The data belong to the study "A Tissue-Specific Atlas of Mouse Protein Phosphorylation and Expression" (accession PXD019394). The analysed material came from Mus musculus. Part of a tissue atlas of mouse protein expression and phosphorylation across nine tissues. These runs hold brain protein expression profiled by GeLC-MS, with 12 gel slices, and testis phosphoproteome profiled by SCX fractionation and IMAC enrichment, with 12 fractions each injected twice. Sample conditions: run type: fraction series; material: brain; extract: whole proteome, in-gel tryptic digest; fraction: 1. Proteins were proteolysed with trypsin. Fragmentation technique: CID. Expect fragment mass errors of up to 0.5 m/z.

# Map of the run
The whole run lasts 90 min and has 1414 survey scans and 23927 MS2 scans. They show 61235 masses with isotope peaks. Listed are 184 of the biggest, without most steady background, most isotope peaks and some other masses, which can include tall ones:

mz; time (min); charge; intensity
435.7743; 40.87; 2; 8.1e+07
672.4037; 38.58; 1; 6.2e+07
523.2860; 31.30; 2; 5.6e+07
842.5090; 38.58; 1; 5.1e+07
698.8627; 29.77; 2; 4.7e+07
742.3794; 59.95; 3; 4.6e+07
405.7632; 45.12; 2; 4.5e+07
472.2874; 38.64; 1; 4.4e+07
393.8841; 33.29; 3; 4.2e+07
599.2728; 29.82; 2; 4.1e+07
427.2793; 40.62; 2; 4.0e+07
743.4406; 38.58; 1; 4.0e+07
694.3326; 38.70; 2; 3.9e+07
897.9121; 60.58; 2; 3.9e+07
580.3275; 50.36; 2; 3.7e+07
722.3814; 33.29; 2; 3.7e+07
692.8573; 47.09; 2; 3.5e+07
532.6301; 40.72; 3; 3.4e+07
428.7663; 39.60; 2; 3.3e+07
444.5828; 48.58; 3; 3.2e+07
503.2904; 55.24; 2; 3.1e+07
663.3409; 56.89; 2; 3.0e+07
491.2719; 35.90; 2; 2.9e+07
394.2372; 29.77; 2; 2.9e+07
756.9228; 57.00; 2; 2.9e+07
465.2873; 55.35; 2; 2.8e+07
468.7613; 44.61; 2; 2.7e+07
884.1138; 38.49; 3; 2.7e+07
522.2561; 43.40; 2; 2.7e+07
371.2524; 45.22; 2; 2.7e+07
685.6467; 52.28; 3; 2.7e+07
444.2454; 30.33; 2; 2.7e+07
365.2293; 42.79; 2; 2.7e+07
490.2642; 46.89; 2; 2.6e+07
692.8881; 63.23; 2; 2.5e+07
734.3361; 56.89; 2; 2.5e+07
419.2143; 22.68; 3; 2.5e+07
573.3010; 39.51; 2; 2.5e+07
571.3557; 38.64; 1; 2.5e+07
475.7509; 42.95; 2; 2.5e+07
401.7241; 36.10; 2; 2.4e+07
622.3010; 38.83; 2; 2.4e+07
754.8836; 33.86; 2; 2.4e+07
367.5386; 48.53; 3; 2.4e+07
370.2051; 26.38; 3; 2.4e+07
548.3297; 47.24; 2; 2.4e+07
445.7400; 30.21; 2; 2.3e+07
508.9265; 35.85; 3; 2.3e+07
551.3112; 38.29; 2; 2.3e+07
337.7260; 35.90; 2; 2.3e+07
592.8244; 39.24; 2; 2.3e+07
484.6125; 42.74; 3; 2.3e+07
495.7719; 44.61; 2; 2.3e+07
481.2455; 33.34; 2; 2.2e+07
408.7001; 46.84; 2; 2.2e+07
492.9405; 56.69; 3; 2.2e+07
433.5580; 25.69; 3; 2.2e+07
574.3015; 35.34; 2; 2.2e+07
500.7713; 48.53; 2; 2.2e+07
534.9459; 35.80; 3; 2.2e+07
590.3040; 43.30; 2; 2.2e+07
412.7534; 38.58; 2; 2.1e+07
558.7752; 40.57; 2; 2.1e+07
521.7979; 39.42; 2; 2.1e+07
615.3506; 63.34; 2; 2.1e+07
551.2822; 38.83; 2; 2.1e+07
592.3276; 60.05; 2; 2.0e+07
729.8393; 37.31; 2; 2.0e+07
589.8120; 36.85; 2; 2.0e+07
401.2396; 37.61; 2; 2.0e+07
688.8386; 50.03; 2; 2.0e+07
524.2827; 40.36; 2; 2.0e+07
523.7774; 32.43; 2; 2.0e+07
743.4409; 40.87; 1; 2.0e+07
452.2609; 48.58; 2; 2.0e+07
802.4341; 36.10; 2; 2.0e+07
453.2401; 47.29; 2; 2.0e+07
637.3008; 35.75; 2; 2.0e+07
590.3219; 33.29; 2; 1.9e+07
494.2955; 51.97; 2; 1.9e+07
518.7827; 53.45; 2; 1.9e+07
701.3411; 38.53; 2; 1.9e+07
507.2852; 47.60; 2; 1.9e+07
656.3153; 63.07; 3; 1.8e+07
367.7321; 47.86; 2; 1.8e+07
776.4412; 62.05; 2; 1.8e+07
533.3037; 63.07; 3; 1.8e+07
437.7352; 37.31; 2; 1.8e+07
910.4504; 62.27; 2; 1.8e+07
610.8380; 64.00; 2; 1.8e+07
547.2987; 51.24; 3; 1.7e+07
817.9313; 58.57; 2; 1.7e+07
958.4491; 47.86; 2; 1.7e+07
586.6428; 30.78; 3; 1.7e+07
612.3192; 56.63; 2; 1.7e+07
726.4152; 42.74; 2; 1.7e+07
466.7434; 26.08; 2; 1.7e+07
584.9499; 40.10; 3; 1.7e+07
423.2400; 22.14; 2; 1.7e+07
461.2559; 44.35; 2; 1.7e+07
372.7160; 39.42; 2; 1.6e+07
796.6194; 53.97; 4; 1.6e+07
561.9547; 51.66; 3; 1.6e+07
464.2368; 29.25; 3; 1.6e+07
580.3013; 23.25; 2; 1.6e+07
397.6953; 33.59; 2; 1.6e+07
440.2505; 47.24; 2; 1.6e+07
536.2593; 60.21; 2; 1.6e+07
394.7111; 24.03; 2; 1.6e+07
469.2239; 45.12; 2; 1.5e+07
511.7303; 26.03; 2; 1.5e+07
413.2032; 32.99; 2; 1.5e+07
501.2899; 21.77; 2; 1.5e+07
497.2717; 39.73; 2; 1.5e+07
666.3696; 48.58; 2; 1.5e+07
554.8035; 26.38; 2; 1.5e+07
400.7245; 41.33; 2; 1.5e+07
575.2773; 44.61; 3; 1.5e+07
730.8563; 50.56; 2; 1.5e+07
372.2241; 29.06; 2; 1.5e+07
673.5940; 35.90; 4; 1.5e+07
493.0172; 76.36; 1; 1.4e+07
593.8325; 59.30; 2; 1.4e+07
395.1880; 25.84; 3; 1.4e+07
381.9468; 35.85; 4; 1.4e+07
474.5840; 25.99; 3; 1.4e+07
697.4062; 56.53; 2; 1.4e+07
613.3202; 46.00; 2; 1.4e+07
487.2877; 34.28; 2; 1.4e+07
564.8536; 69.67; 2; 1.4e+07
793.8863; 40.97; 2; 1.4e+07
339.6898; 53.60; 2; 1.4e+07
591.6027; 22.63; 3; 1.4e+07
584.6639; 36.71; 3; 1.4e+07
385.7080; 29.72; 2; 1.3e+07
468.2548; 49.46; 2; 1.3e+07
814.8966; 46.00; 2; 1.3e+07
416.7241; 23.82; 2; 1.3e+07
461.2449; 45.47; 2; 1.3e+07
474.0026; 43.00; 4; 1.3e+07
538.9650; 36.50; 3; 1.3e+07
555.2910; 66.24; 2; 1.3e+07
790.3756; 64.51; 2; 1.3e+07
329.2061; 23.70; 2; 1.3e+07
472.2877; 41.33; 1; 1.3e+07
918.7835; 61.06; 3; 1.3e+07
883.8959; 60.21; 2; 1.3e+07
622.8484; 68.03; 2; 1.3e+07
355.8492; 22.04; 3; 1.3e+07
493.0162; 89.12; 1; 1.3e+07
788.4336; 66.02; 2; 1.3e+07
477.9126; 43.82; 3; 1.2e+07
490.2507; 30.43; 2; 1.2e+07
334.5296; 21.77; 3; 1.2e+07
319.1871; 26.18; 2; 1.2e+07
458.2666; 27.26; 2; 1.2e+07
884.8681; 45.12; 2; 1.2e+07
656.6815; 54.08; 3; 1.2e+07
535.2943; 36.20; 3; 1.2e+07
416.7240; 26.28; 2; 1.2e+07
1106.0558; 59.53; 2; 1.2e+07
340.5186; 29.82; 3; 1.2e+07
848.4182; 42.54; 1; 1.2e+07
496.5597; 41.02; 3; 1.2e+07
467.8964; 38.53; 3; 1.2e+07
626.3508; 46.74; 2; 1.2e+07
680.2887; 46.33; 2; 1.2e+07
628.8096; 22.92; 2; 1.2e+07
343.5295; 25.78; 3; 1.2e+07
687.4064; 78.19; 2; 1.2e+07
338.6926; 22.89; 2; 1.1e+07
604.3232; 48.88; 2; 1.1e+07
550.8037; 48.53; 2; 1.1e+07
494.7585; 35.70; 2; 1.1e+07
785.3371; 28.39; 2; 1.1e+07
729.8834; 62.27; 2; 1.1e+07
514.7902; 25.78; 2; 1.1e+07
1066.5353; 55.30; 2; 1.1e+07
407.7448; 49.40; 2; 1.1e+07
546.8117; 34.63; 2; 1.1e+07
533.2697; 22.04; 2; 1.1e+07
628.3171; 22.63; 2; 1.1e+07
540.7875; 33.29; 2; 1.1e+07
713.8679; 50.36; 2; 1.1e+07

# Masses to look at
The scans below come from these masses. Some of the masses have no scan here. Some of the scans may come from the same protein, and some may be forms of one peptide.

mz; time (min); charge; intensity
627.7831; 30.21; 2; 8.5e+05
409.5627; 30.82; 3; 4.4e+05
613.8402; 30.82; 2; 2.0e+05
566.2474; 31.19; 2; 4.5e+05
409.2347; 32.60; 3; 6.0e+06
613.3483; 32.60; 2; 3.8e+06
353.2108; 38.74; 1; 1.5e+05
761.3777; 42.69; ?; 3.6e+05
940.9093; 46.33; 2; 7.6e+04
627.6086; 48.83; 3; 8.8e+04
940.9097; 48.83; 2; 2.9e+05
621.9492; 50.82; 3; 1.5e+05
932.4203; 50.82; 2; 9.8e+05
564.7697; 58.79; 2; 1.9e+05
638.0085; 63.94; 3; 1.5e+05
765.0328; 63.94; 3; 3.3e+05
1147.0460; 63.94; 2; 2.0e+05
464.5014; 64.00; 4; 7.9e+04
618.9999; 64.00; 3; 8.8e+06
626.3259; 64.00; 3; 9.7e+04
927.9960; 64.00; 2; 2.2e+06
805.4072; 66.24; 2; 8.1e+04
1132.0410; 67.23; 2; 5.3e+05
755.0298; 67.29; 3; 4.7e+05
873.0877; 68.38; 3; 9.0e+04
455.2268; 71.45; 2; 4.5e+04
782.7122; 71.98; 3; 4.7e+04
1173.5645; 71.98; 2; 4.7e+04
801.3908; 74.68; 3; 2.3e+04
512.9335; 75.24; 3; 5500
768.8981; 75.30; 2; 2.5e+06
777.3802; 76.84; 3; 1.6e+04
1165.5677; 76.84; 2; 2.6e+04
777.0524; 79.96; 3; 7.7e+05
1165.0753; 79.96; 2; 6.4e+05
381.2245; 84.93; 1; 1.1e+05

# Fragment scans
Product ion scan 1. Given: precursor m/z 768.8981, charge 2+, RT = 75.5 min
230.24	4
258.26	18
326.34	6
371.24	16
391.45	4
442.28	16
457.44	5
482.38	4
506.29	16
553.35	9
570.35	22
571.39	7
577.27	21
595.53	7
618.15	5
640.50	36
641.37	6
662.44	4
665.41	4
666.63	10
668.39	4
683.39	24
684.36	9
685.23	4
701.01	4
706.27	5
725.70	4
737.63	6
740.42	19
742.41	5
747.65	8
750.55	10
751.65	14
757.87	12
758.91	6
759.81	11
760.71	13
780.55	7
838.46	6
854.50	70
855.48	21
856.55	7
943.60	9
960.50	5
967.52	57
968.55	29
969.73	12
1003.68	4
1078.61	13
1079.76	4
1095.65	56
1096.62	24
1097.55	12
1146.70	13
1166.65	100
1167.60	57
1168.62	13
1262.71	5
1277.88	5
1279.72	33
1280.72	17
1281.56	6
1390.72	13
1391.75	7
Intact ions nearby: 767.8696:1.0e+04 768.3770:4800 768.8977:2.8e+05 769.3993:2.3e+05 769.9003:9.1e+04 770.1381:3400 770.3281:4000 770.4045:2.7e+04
Best match: WAIAQLNYADMLK [secure, 99%]
Peaks accounted for: 230.24 is a2, 258.26 is b2, 371.24 is b3, 391.45 is y3, 442.28 is b4, 506.29 is y4, 553.35 is b5-17, 570.35 is b5, 571.39 is b5 isotope, 577.27 is y5, 640.50 is y11^2, 665.41 is b6-18, 683.39 is b6, 684.36 is b6 isotope, 740.42 is y6, 759.81 is precursor-18^2, 760.71 is precursor-17^2, 780.55 is b7-17, 854.50 is y7, 855.48 is y7 isotope, 943.60 is b8-17, 960.50 is b8, 967.52 is y8, 968.55 is y8 isotope, 1078.61 is y9-17, 1079.76 is y9-17 isotope, 1095.65 is y9, 1096.62 is y9 isotope, 1146.70 is b10, 1166.65 is y10, 1167.60 is y10 isotope, 1262.71 is y11-17, 1279.72 is y11, 1280.72 is y11 isotope, 1390.72 is b12, 1391.75 is b12 isotope

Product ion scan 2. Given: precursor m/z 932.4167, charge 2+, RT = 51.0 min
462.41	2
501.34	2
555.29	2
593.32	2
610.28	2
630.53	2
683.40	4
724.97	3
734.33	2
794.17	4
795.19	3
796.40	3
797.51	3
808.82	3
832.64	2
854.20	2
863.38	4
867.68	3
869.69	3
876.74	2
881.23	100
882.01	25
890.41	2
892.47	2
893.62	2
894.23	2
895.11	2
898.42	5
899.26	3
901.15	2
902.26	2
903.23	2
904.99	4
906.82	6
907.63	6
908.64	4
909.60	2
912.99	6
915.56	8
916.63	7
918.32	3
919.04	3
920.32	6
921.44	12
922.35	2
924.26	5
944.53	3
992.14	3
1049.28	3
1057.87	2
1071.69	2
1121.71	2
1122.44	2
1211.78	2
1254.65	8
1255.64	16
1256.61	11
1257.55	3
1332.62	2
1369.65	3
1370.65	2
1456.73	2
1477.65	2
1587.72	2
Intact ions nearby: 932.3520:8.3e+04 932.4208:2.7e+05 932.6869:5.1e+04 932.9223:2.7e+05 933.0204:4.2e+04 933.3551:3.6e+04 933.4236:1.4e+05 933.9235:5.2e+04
Best match: NYMSNPSYNYEIVNR [probable, 90%]
Peaks accounted for: 501.34 is y4, 593.32 is b5-17, 610.28 is b5, 907.63 is y7, 908.64 is y7 isotope, 1254.65 is y10

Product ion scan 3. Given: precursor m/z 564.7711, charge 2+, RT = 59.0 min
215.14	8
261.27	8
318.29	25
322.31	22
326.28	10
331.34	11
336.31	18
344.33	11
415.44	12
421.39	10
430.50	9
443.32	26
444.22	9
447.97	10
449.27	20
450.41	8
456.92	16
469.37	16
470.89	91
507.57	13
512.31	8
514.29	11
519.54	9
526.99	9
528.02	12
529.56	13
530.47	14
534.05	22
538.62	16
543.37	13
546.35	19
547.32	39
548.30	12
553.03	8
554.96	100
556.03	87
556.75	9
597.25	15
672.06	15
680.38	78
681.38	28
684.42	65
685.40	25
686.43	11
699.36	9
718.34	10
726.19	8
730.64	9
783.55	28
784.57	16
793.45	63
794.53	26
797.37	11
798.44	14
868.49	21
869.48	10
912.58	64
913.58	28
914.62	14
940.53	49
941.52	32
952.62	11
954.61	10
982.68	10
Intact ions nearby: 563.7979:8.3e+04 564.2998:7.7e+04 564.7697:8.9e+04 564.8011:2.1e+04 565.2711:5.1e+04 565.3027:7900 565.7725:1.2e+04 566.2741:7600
Best match: TSFLDD[Carbamidomethyl]AFR [favoured, 65%]; alternatively TSFLD[Carbamidomethyl]DAFR [outside chance, 5%]
The site of the modification is ambiguous.
Fragments explained for the leading candidate: 318.29 is b3-18, 322.31 is y2, 336.31 is b3, 449.27 is b4, 470.89 is y7^2, 514.29 is y8^2, 546.35 is b5-18, 680.38 is y5, 681.38 is y5 isotope, 718.34 is b6-18, 793.45 is y6, 794.53 is y6 isotope, 940.53 is y7, 941.52 is y7 isotope, 954.61 is b8

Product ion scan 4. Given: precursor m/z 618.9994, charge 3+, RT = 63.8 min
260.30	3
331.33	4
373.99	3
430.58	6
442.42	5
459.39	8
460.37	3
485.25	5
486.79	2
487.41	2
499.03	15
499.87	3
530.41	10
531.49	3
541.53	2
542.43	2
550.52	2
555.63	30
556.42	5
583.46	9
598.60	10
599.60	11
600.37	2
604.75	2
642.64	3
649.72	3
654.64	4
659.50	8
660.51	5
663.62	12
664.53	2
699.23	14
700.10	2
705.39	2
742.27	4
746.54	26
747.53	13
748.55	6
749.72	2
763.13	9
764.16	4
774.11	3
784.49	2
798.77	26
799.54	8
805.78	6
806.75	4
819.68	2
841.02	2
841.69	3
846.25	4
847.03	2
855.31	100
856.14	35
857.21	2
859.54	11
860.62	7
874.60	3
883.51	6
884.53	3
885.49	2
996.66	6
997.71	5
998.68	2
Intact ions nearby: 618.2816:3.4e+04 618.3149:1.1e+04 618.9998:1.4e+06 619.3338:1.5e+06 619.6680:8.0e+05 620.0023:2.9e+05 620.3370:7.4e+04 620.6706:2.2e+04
Best match: YKEEYAVLISEAQAIK [secure, 99%]
Peaks accounted for: 260.30 is y2, 331.33 is y3, 459.39 is y4, 460.37 is y4 isotope, 499.03 is b8^2, 530.41 is y5, 531.49 is y5 isotope, 555.63 is b9^2, 659.50 is y6, 663.62 is b11^2, 699.23 is b12^2, 746.54 is y7, 747.53 is y7 isotope, 763.13 is b13^2, 784.49 is b6, 798.77 is b14^2, 855.31 is b15^2, 859.54 is y8, 860.62 is y8 isotope, 883.51 is b7, 884.53 is b7 isotope, 996.66 is b8

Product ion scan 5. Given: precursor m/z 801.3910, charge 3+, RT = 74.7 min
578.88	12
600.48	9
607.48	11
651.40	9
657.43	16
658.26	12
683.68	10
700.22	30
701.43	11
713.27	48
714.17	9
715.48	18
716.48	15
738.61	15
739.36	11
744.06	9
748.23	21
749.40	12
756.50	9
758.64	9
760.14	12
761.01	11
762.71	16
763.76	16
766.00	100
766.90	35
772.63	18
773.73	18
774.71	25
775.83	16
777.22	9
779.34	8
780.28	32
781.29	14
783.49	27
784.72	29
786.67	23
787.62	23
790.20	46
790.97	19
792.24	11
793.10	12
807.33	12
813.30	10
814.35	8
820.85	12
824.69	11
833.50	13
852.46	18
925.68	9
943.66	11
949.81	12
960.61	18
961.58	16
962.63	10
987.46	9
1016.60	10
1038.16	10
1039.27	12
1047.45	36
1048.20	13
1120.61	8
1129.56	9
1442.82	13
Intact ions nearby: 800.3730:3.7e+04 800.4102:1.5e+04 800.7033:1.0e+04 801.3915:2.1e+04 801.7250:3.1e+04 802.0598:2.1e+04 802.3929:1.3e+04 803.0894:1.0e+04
Best match: [Carbamidomethyl]-YPLIIDPSGQATEFIM[Oxidation]NEYK [outside chance, 15%]; alternatively YPLIID[Carbamidomethyl]PSGQATEFIM[Oxidation]NEYK [outside chance, 15%]; alternatively YPLIIDPSGQATE[Carbamidomethyl]FIM[Oxidation]NEYK [outside chance, 10%]
The site of the modification is ambiguous.
Fragments explained for the leading candidate: 657.43 is b5 or b12^2, 700.22 is y5, 713.27 is b13-18^2, 772.63 is b6, 813.30 is y6, 925.68 is b16^2, 960.61 is y7, 1047.45 is b18^2, 1442.82 is b13

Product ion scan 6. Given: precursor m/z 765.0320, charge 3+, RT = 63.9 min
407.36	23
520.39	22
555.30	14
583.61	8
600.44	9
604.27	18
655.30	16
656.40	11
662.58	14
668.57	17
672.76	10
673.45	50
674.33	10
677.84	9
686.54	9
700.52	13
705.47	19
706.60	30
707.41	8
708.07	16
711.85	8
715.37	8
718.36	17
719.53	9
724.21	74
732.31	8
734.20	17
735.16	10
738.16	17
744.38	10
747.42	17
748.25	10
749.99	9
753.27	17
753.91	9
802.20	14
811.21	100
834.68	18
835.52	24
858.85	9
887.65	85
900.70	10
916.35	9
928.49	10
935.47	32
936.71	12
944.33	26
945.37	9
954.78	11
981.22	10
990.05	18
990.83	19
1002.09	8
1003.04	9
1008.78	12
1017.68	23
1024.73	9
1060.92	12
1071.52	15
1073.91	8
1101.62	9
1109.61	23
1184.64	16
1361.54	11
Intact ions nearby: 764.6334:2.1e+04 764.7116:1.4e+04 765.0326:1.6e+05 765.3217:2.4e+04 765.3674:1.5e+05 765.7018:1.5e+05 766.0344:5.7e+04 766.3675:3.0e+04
Best match: WQASSLPADDLC[Propionamide]TENAIM[Oxidation]LK [probable, 90%]
Peaks accounted for: 407.36 is y3, 520.39 is y4, 555.30 is y9^2, 673.45 is b6, 674.33 is b6 isotope, 705.47 is y6, 811.21 is y14^2, 887.65 is b16^2, 928.49 is a9, 935.47 is y8, 954.78 is y17^2, 990.05 is y18^2, 1017.68 is b18^2, 1071.52 is b10, 1073.91 is b19^2, 1109.61 is y9, 1184.64 is b11

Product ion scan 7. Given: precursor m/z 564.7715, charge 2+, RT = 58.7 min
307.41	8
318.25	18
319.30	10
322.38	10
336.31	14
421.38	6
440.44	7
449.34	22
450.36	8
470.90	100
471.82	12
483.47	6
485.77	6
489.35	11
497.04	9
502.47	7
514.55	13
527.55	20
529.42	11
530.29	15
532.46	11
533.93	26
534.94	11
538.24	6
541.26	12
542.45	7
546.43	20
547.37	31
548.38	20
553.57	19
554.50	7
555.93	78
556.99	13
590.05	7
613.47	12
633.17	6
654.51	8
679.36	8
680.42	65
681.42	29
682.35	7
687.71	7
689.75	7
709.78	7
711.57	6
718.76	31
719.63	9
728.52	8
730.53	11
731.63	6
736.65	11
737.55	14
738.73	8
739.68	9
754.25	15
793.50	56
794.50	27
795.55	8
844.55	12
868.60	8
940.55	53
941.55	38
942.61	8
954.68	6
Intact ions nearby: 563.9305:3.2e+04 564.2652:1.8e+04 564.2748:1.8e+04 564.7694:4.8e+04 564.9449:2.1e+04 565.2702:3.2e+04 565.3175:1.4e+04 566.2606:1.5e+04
Best match: TSFLDD[Carbamidomethyl]AFR [uncertain, 55%]; alternatively TSFLD[Carbamidomethyl]DAFR [outside chance, 10%]
The site of the modification is ambiguous.
Fragments explained for the leading candidate: 318.25 is b3-18, 322.38 is y2, 336.31 is b3, 421.38 is a4, 449.34 is b4, 450.36 is b4 isotope, 470.90 is y7^2, 514.55 is y8^2, 546.43 is b5-18, 555.93 is precursor-18^2, 680.42 is y5, 681.42 is y5 isotope, 793.50 is y6, 794.50 is y6 isotope, 940.55 is y7, 941.55 is y7 isotope

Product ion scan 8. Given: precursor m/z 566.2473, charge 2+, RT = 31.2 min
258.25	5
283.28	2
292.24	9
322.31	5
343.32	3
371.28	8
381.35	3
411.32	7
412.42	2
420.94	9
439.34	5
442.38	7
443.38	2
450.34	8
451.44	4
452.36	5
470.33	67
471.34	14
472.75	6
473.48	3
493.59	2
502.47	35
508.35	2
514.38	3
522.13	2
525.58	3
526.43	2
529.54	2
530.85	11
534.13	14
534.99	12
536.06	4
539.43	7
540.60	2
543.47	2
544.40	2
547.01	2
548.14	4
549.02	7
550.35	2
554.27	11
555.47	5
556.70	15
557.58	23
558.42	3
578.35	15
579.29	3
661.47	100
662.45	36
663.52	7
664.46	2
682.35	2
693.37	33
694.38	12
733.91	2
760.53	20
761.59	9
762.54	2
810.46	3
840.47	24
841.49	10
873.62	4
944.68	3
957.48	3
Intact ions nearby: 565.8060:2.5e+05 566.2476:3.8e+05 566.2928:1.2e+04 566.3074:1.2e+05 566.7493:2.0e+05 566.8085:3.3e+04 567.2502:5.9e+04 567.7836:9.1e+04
Best match: AGYFDQQM[Oxidation]R [secure, 99%]
Peaks accounted for: 292.24 is b3, 322.31 is y2, 411.32 is a4, 420.94 is y6^2, 439.34 is b4, 450.34 is y3, 502.47 is y7^2, 530.85 is y8^2, 554.27 is b5, 557.58 is precursor-18^2, 578.35 is y4, 579.29 is y4 isotope, 682.35 is b6, 693.37 is y5, 694.38 is y5 isotope, 810.46 is b7, 840.47 is y6, 841.49 is y6 isotope, 957.48 is b8

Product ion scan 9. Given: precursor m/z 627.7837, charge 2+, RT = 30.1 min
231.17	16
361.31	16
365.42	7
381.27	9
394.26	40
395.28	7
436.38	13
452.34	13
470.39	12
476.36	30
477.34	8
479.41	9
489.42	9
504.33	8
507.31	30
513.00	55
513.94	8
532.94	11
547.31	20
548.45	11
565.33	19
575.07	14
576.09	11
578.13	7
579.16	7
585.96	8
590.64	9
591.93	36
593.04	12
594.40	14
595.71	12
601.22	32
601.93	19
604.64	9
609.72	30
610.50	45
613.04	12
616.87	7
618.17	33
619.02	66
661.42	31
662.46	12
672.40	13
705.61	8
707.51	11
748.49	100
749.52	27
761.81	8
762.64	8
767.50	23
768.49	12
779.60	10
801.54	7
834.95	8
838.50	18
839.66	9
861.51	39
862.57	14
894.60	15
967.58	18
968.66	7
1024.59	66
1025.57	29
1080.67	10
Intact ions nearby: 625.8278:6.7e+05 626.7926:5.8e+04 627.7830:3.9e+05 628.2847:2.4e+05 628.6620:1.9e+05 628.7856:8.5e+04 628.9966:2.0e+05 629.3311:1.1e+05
Best match: TEYLSNADE[Carbamidomethyl]R [probable, 85%]
Peaks accounted for: 231.17 is b2, 361.31 is y2, 394.26 is b3, 395.28 is b3 isotope, 476.36 is y3, 477.34 is y3 isotope, 479.41 is a4, 489.42 is b4-18, 507.31 is b4, 513.00 is y8^2, 547.31 is y4, 594.40 is b5, 619.02 is precursor-18^2, 661.42 is y5, 662.46 is y5 isotope, 748.49 is y6, 749.52 is y6 isotope, 779.60 is b7, 861.51 is y7, 862.57 is y7 isotope, 894.60 is b8, 1024.59 is y8, 1025.57 is y8 isotope, 1080.67 is b9

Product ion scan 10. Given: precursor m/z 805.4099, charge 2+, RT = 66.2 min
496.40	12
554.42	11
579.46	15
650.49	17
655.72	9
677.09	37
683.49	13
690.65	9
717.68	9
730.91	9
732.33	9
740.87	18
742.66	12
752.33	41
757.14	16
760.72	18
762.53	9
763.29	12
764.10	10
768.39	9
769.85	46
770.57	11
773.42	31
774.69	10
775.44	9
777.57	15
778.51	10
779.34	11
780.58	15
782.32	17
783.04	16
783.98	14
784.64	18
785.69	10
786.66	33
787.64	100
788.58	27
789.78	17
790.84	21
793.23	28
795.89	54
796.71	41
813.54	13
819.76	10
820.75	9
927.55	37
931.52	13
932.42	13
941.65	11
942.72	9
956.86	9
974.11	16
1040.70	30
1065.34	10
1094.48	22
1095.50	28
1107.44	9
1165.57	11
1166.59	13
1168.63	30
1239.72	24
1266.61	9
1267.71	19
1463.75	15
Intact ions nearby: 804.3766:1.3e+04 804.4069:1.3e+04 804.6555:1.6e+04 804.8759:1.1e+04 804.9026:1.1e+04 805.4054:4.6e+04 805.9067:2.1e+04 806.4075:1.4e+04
Against scan 1, the neutral mass is about 73.02 Da heavier. Shared peaks include scan 1's b6. Moved by the same mass: scan 1's b12 to 1463.75, y4 to 579.46, y5 to 650.49, y6 to 813.54, y7 to 927.55.
Best match: WAIAQLNYAD[Carbamidomethyl]M[Oxidation]LK [favoured, 70%]
Peaks accounted for: 579.46 is y4, 650.49 is y5, 677.09 is y11^2, 683.49 is b6, 780.58 is b7-17, 813.54 is y6, 927.55 is y7, 1040.70 is y8, 1168.63 is y9, 1239.72 is y10, 1463.75 is b12

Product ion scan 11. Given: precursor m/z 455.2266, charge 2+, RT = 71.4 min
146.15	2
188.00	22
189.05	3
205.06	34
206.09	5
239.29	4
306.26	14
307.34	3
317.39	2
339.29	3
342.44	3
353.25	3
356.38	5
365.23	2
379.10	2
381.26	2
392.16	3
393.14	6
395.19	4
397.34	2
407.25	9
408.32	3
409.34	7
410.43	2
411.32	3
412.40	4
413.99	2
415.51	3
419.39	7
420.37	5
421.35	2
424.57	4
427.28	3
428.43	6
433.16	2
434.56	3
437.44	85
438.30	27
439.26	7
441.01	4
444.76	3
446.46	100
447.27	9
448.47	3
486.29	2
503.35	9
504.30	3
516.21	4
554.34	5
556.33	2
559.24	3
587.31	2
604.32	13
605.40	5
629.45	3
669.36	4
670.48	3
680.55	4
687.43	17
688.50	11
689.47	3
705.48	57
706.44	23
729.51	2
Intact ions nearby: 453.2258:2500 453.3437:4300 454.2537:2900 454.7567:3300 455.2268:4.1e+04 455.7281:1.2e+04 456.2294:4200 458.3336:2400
Best match: QNLFTTW [probable, 90%]
Peaks accounted for: 205.06 is y1, 306.26 is y2, 339.29 is b3-17, 407.25 is y3, 408.32 is y3 isotope, 446.46 is precursor-18^2, 486.29 is b4-17, 503.35 is b4, 504.30 is b4 isotope, 554.34 is y4, 587.31 is b5-17, 604.32 is b5, 605.40 is b5 isotope, 687.43 is b6-18, 705.48 is b6, 706.44 is b6 isotope

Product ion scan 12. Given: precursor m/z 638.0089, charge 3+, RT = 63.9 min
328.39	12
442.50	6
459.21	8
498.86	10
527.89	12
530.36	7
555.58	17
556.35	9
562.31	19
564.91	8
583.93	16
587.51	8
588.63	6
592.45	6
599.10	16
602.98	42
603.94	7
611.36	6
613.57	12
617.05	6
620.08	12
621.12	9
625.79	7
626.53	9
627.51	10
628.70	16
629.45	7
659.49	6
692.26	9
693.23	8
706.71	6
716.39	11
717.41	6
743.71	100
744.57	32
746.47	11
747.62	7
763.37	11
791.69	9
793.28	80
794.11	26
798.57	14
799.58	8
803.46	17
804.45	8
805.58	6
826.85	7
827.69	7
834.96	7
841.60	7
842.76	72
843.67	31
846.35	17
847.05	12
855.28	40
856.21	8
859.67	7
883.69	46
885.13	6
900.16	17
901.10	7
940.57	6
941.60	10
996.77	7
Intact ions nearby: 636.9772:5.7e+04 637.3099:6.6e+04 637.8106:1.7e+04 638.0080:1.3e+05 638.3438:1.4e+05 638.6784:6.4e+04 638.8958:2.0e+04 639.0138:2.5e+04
Best match: [Carbamidomethyl]-YKEEYAVLISEAQAIK [uncertain, 45%]; alternatively YKEEYAVLISE[Carbamidomethyl]AQAIK [outside chance, 25%]
The site of the modification is ambiguous.
Fragments explained for the leading candidate: 459.21 is y4, 530.36 is y5, 564.91 is y15^3, 583.93 is b9^2, 627.51 is b10^2, 659.49 is y6, 692.26 is b11^2, 746.47 is y7, 791.69 is b13^2, 826.85 is b14^2, 846.35 is y15^2, 859.67 is y8, 883.69 is b15^2, 940.57 is b7

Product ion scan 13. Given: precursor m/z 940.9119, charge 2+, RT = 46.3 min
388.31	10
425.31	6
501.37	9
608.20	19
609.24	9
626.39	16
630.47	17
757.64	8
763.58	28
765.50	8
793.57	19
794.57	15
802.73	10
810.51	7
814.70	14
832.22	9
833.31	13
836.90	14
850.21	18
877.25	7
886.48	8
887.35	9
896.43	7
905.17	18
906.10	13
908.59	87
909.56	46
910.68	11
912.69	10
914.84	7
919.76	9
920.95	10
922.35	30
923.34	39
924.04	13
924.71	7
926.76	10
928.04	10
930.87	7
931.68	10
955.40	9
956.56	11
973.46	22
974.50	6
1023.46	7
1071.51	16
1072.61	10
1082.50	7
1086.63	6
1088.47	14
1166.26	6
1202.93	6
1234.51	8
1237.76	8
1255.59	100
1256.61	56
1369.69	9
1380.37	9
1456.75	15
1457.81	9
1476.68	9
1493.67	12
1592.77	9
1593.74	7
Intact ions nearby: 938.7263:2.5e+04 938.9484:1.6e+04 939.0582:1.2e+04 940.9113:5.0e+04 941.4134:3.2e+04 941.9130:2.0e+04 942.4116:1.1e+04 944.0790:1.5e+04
Best match: NYM[Oxidation]SNPSYN[Deamidated]YEIVNR [secure, 98%]
Peaks accounted for: 388.31 is y3, 425.31 is b3, 501.37 is y4, 608.20 is b5-18, 626.39 is b5, 630.47 is y5, 793.57 is y6, 802.73 is y13^2, 810.51 is b7, 908.59 is y7, 909.56 is y7 isotope, 955.40 is b8-18, 956.56 is b8-17, 973.46 is b8, 974.50 is b8 isotope, 1071.51 is y8, 1072.61 is y8 isotope, 1088.47 is b9, 1234.51 is b10-17, 1237.76 is y10-18, 1255.59 is y10, 1256.61 is y10 isotope, 1369.69 is y11, 1380.37 is b11, 1456.75 is y12, 1457.81 is y12 isotope, 1476.68 is b12-17, 1493.67 is b12, 1592.77 is b13, 1593.74 is b13 isotope

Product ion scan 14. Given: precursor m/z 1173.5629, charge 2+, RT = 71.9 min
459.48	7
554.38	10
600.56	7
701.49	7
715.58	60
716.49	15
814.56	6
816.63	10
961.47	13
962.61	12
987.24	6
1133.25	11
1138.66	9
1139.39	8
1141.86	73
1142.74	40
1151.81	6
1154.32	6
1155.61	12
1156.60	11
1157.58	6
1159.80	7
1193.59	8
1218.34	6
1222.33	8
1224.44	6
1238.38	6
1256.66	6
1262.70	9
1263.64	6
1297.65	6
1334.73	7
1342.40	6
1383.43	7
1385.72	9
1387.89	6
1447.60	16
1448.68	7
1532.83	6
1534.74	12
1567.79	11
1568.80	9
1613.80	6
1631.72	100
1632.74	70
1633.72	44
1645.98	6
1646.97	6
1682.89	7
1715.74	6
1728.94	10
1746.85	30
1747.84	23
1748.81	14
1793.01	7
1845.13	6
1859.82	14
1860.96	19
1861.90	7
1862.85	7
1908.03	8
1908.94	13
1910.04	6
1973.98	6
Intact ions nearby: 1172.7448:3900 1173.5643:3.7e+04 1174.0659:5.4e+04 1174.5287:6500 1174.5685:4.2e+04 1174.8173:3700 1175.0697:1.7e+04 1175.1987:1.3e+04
Best match: YPLIIDPSGQATEFIM[Oxidation]N[Deamidated]EYK [probable, 95%]
Peaks accounted for: 459.48 is a4, 554.38 is y4, 600.56 is b5, 701.49 is y5, 715.58 is b6, 716.49 is b6 isotope, 814.56 is y6, 816.63 is y14^2, 961.47 is y7, 987.24 is y17^2, 1138.66 is b11-17, 1155.61 is b11, 1156.60 is b11 isotope, 1256.66 is b12, 1262.70 is y10, 1263.64 is y10 isotope, 1385.72 is b13, 1447.60 is y12, 1448.68 is y12 isotope, 1532.83 is b14, 1534.74 is y13, 1613.80 is y14-18, 1631.72 is y14, 1632.74 is y14 isotope, 1645.98 is b15, 1646.97 is b15 isotope, 1746.85 is y15, 1747.84 is y15 isotope, 1793.01 is b16, 1859.82 is y16, 1860.96 is y16 isotope, 1908.03 is b17

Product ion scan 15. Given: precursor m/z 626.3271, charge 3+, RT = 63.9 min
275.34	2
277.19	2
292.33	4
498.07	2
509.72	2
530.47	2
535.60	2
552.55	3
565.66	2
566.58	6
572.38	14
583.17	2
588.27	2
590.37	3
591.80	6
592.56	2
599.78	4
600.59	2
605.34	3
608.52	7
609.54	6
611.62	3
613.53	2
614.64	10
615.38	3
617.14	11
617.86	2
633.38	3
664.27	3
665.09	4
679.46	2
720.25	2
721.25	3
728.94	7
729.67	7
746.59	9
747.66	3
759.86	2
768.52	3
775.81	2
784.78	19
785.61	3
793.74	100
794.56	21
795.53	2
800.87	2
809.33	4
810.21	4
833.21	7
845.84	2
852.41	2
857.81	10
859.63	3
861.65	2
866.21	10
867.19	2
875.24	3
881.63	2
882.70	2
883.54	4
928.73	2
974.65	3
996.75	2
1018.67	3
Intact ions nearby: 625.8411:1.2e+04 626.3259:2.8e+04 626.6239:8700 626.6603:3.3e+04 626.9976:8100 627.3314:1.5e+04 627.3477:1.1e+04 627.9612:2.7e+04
Best match: no confident match

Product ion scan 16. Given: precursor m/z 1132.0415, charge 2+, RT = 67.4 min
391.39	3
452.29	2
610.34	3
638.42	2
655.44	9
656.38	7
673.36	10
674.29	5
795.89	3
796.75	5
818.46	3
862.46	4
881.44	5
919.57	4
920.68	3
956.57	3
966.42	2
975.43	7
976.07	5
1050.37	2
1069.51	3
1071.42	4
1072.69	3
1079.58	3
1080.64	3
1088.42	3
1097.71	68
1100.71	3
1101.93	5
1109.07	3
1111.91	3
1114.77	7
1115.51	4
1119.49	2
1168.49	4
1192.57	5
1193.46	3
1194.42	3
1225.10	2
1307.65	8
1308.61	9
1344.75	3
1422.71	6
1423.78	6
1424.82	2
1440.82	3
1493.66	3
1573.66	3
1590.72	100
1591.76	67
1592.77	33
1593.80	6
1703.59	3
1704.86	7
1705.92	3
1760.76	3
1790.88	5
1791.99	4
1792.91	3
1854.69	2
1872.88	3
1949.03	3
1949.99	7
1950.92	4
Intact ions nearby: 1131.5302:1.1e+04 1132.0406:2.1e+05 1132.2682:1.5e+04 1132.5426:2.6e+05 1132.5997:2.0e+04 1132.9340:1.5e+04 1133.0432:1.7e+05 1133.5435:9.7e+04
Against scan 6, this peptide measures about 30.01 Da lighter. The peaks in common include that scan's b6 and b10. Shifted by that mass, divided by the ion's charge: scan 6's y9 to 1079.58, y14^2 to 795.89.
Best match: WQASSLPADDLC[Carbamidomethyl]TENAIMLK [secure, 99%]
Peaks accounted for: 391.39 is y3, 655.44 is b6-18, 673.36 is b6, 674.29 is b6 isotope, 795.89 is y14^2, 818.46 is y7, 919.57 is y8, 956.57 is b9, 1071.42 is b10, 1079.58 is y9, 1192.57 is y10, 1193.46 is y10 isotope, 1307.65 is y11, 1422.71 is y12, 1423.78 is y12 isotope, 1493.66 is y13, 1573.66 is y14-17, 1590.72 is y14, 1591.76 is y14 isotope, 1790.88 is y16, 1791.99 is y16 isotope, 1872.88 is b17, 1949.03 is y18

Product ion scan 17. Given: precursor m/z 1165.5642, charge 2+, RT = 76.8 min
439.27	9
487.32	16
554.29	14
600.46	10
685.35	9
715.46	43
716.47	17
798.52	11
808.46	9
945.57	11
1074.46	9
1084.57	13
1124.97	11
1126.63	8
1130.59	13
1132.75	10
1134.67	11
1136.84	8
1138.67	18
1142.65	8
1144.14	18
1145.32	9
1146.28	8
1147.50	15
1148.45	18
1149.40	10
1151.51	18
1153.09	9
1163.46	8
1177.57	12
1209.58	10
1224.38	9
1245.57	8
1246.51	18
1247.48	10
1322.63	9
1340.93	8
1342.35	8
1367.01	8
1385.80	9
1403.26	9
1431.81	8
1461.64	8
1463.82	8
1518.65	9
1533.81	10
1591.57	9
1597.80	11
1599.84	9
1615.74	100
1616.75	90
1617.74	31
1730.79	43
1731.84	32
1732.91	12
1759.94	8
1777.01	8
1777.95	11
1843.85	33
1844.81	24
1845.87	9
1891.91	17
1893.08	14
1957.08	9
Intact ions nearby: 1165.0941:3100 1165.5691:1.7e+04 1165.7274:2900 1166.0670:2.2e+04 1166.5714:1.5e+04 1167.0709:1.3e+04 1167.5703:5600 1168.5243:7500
Relative to scan 14, this peptide measures about 16.00 Da lighter. The peaks in common include scan 14's b5, b6, b13 and y4. Moved by the same mass: that scan's b16 to 1777.01, b17 to 1891.91, y5 to 685.35, y6 to 798.52, y7 to 945.57.
Best match: YPLIIDPSGQATEFIMN[Deamidated]EYK [secure, 98%]
Peaks accounted for: 439.27 is y3, 487.32 is b4, 554.29 is y4, 600.46 is b5, 685.35 is y5, 715.46 is b6, 798.52 is y6, 808.46 is y14^2, 945.57 is y7, 1074.46 is y8, 1084.57 is b10, 1138.67 is b11-17, 1246.51 is y10, 1247.48 is y10 isotope, 1385.80 is b13, 1431.81 is y12, 1518.65 is y13, 1597.80 is y14-18, 1615.74 is y14, 1616.75 is y14 isotope, 1730.79 is y15, 1731.84 is y15 isotope, 1759.94 is b16-17, 1777.01 is b16, 1843.85 is y16, 1844.81 is y16 isotope, 1891.91 is b17, 1893.08 is b17 isotope, 1957.08 is y17

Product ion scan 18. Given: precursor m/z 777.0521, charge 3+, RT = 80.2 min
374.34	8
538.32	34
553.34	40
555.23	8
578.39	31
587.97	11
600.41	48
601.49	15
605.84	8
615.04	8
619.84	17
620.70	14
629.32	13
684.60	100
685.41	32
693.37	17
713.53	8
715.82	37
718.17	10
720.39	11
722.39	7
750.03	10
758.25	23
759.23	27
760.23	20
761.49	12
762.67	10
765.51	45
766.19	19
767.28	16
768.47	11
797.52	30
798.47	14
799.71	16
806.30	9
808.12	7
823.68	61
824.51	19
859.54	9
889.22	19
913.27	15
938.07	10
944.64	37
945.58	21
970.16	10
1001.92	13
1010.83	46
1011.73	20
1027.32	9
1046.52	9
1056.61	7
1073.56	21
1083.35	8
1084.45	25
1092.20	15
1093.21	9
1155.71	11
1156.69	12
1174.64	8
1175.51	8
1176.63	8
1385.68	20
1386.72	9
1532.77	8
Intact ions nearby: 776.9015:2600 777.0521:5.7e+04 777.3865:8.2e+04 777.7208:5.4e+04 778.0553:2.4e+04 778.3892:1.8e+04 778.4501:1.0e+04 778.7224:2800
Against scan 17, the neutral mass is about 0.98 Da lighter. The peaks in common include scan 17's b5, b10, b13 and y14^2.
Best match: YPLIIDPSGQATEFIMNEYK [secure, 99%]
Peaks accounted for: 374.34 is b3, 553.34 is y4, 578.39 is b11^2, 587.97 is y9^2, 600.41 is b5, 601.49 is b5 isotope, 629.32 is b12^2, 684.60 is y5 or b13-18^2, 693.37 is b13^2, 715.82 is y12^2, 758.25 is b14-18^2, 797.52 is y6, 798.47 is y6 isotope, 808.12 is y14^2, 823.68 is b15^2, 889.22 is b16^2, 944.64 is y7, 945.58 is y7 isotope, 1010.83 is b18^2, 1073.56 is y8, 1084.45 is b10, 1092.20 is b19^2, 1155.71 is b11, 1156.69 is y9-18, 1174.64 is y9, 1385.68 is b13, 1386.72 is b13 isotope, 1532.77 is b14

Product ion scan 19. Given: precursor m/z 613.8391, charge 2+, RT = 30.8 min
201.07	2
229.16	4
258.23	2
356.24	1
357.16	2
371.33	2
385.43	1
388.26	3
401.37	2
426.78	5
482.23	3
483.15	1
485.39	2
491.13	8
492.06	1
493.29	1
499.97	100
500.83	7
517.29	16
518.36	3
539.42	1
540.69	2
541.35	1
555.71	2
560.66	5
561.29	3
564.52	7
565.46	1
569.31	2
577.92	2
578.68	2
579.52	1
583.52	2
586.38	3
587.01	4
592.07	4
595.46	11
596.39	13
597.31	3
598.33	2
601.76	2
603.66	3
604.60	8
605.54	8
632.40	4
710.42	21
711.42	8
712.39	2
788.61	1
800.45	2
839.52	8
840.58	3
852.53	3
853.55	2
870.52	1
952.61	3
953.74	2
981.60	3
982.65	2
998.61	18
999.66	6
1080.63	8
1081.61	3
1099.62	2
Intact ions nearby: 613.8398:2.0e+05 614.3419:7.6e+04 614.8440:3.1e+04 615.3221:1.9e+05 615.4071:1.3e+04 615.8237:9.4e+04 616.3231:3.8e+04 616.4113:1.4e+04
Best match: VEPLRN[Deamidated]ELQK [secure, 98%]
Peaks accounted for: 229.16 is b2, 258.23 is y2-17, 371.33 is y3-17, 388.26 is y3, 491.13 is y8-18^2, 499.97 is y8^2, 517.29 is y4, 518.36 is y4 isotope, 564.52 is y9^2, 595.46 is b5, 604.60 is precursor-18^2, 632.40 is y5, 710.42 is b6, 711.42 is b6 isotope, 839.52 is b7, 840.58 is b7 isotope, 952.61 is b8, 953.74 is b8 isotope, 981.60 is y8-17, 982.65 is y8-17 isotope, 998.61 is y8, 999.66 is y8 isotope, 1080.63 is b9, 1081.61 is b9 isotope

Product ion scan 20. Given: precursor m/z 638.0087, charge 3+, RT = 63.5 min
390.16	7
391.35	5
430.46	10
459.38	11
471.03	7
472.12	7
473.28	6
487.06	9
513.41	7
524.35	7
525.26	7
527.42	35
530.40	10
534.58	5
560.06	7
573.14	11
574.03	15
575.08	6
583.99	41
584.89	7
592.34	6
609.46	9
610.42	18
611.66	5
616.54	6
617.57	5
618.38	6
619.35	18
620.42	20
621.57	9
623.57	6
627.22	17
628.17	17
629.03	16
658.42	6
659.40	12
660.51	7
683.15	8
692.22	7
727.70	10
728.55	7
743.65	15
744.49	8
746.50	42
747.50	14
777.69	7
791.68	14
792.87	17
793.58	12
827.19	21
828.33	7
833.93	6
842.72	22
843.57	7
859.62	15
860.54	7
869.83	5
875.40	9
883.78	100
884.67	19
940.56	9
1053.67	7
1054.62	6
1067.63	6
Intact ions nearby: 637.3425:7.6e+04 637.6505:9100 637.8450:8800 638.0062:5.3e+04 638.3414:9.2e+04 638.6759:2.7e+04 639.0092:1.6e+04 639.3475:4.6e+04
Best match: [Carbamidomethyl]-YKEEYAVLISEAQAIK [outside chance, 20%]; alternatively YKEE[Carbamidomethyl]YAVLISEAQAIK [outside chance, 20%]; alternatively YKE[Carbamidomethyl]EYAVLISEAQAIK [outside chance, 20%]; alternatively YK[Carbamidomethyl]EEYAVLISEAQAIK [outside chance, 10%]
The site of the modification is ambiguous.
Fragments explained for the leading candidate: 430.46 is y8^2, 459.38 is y4, 487.06 is y9^2, 513.41 is y5-17, 527.42 is b8^2, 530.40 is y5, 583.99 is b9^2, 659.40 is y6, 683.15 is b11-18^2, 727.70 is b12^2, 746.50 is y7, 747.50 is y7 isotope, 791.68 is b13^2, 827.19 is b14^2, 859.62 is y8, 860.54 is y8 isotope, 883.78 is b15^2, 940.56 is b7

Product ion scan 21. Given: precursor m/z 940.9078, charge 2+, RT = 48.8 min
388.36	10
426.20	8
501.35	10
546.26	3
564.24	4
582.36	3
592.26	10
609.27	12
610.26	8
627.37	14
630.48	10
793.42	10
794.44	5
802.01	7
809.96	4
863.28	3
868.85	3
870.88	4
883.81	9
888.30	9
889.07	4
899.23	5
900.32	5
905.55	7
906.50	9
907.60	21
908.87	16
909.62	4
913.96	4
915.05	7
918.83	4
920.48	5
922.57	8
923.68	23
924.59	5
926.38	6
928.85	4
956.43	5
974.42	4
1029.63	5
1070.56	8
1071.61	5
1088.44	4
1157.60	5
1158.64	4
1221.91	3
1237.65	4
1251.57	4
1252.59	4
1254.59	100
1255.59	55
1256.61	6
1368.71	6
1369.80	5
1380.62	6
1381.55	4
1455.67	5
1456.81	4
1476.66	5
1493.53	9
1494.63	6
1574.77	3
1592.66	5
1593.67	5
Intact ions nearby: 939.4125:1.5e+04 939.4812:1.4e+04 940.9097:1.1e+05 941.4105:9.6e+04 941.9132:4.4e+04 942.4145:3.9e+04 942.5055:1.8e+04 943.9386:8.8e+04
The same precursor as scan 13, but 3 min later. A modification may sit on another residue here, which would move the fragments between the two sites. Shared peaks include scan 13's b9, b11, b12, b13, y3, y4, y5 and y6.
Best match: N[Deamidated]YM[Oxidation]SNPSYNYEIVNR [probable, 85%]; alternatively NYM[Oxidation]SN[Deamidated]PSYNYEIVNR [outside chance, 10%]
The site of the modification is ambiguous.
Fragments explained for the leading candidate: 388.36 is y3, 426.20 is b3, 501.35 is y4, 609.27 is b5-18, 627.37 is b5, 630.48 is y5, 793.42 is y6, 802.01 is y13^2, 883.81 is y14^2, 907.60 is y7, 956.43 is b8-18, 974.42 is b8, 1088.44 is b9, 1157.60 is y9, 1158.64 is y9 isotope, 1237.65 is y10-17, 1251.57 is b10, 1252.59 is b10 isotope, 1254.59 is y10, 1255.59 is y10 isotope, 1368.71 is y11, 1369.80 is y11 isotope, 1380.62 is b11, 1381.55 is b11 isotope, 1455.67 is y12, 1456.81 is y12 isotope, 1476.66 is b12-17, 1493.53 is b12, 1494.63 is b12 isotope, 1574.77 is b13-18, 1592.66 is b13, 1593.67 is b13 isotope

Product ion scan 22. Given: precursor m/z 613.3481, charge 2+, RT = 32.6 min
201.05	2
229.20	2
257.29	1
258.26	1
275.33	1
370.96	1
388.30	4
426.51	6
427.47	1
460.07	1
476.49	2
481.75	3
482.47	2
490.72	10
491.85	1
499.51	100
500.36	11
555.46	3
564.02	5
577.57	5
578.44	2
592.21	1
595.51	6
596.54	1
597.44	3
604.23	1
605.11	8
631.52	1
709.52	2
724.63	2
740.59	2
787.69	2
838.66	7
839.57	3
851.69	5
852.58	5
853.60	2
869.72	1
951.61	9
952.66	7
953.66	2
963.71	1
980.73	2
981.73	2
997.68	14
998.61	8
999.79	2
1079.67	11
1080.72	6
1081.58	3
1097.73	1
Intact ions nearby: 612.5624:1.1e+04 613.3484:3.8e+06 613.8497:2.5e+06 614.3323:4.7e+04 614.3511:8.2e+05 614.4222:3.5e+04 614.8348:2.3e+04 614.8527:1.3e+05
Compared with scan 19, the neutral mass is about 0.98 Da lighter. The peaks in common include scan 19's b2, b5, y3, y8^2 and y9^2.
Best match: VEPLRNELQK [secure, 99%]
Peaks accounted for: 229.20 is b2, 388.30 is y3, 499.51 is y8^2, 564.02 is y9^2, 577.57 is b5-18, 595.51 is b5, 596.54 is b5 isotope, 709.52 is b6, 838.66 is b7, 839.57 is b7 isotope, 951.61 is b8, 980.73 is y8-17, 997.68 is y8, 998.61 is y8 isotope, 1079.67 is b9, 1080.72 is b9 isotope

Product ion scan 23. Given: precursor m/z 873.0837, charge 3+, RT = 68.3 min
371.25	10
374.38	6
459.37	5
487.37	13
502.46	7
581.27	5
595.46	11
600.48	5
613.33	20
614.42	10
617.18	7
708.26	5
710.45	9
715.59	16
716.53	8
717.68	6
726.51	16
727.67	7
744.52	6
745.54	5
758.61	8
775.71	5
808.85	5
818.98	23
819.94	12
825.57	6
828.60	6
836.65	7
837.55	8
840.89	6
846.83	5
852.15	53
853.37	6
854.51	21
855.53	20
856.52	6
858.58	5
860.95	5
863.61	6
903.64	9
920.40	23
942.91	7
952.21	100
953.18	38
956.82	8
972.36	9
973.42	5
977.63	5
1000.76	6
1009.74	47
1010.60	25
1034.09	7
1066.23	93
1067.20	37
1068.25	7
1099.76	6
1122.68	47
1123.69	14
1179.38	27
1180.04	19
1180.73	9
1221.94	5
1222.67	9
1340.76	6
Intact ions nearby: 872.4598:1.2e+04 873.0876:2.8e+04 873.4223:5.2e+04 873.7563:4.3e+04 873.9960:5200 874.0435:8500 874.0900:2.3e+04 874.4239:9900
Compared with scan 14, the neutral mass is about 271.12 Da heavier. Recurring here: that scan's b5 and b6. Moved by the same mass, divided by the ion's charge: that scan's y4 to 825.57 (y6 here), y5 to 972.36 (y7 here), y14^2 to 952.21 (y16^2 here), y17^2 to 1122.68 (y19^2 here).
Best match: YPLIIDPSGQATEFIM[Oxidation]N[Deamidated]EYKDR [probable, 95%]
Peaks accounted for: 374.38 is b3, 487.37 is b4, 581.27 is y4, 600.48 is b5, 710.45 is y5, 715.59 is b6, 716.53 is b6 isotope, 818.98 is y21^3, 825.57 is y6, 903.64 is y15^2, 952.21 is y16^2, 956.82 is b9, 972.36 is y7, 973.42 is y7 isotope, 1009.74 is y17^2, 1066.23 is y18^2, 1122.68 is y19^2, 1179.38 is y20^2

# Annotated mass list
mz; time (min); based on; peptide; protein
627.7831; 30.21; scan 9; TEYLSNADE[Carbamidomethyl]R; Dync1h1
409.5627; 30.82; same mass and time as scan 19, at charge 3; VEPLRN[Deamidated]ELQK; Dync1h1
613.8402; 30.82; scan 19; VEPLRN[Deamidated]ELQK; Dync1h1
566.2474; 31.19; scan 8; AGYFDQQM[Oxidation]R; Dync1h1
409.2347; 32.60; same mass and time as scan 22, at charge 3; VEPLRNELQK; Dync1h1
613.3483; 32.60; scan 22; VEPLRNELQK; Dync1h1
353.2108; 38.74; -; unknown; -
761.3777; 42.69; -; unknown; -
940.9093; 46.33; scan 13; NYM[Oxidation]SNPSYN[Deamidated]YEIVNR; Dync1h1
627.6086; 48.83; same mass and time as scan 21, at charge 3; N[Deamidated]YM[Oxidation]SNPSYNYEIVNR (site uncertain); Dync1h1
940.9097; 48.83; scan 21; N[Deamidated]YM[Oxidation]SNPSYNYEIVNR (site uncertain); Dync1h1
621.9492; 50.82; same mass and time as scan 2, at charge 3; NYMSNPSYNYEIVNR; Dync1h1
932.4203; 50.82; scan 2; NYMSNPSYNYEIVNR; Dync1h1
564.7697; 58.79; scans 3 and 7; TSFLDD[Carbamidomethyl]AFR (uncertain); Dync1h1, if the peptide is right
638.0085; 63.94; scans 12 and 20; [Carbamidomethyl]-YKEEYAVLISEAQAIK (only a guess); Dync1h1, if the peptide is right
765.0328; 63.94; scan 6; WQASSLPADDLC[Propionamide]TENAIM[Oxidation]LK; Dync1h1
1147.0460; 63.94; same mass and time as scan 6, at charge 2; WQASSLPADDLC[Propionamide]TENAIM[Oxidation]LK; Dync1h1
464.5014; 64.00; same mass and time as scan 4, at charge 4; YKEEYAVLISEAQAIK; Dync1h1
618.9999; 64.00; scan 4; YKEEYAVLISEAQAIK; Dync1h1
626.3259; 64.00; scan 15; unknown; -
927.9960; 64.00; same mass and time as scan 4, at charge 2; YKEEYAVLISEAQAIK; Dync1h1
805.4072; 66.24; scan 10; WAIAQLNYAD[Carbamidomethyl]M[Oxidation]LK (uncertain); Dync1h1, if the peptide is right
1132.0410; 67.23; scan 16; WQASSLPADDLC[Carbamidomethyl]TENAIMLK; Dync1h1
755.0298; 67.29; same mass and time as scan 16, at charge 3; WQASSLPADDLC[Carbamidomethyl]TENAIMLK; Dync1h1
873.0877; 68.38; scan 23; YPLIIDPSGQATEFIM[Oxidation]N[Deamidated]EYKDR; Dync1h1
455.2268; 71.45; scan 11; QNLFTTW; Dync1h1
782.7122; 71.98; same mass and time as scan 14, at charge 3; YPLIIDPSGQATEFIM[Oxidation]N[Deamidated]EYK; Dync1h1
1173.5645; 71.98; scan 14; YPLIIDPSGQATEFIM[Oxidation]N[Deamidated]EYK; Dync1h1
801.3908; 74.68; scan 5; [Carbamidomethyl]-YPLIIDPSGQATEFIM[Oxidation]NEYK (only a guess); Dync1h1, if the peptide is right
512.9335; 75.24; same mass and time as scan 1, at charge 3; WAIAQLNYADMLK; Dync1h1
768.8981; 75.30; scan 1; WAIAQLNYADMLK; Dync1h1
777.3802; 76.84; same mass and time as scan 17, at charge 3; YPLIIDPSGQATEFIMN[Deamidated]EYK; Dync1h1
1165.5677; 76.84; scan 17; YPLIIDPSGQATEFIMN[Deamidated]EYK; Dync1h1
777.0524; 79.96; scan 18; YPLIIDPSGQATEFIMNEYK; Dync1h1
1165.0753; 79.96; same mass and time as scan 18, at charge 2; YPLIIDPSGQATEFIMNEYK; Dync1h1
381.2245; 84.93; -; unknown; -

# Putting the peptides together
- Scans 1, 2, 4, 6, 8, 9, 11, 13, 14, 16, 17, 18, 19, 21, 22 and 23: 10 peptides of Cytoplasmic dynein 1 heavy chain 1 (Dync1h1, Q9JHU4). These scans cover residues 3368-3382, 3393-3405, 3407-3416, 3445-3460, 3515-3530, 3548-3557, 3560-3579 and 3584-3605 of its 4644 residues. Scans 3, 5, 7, 10, 12 and 20 may belong here too.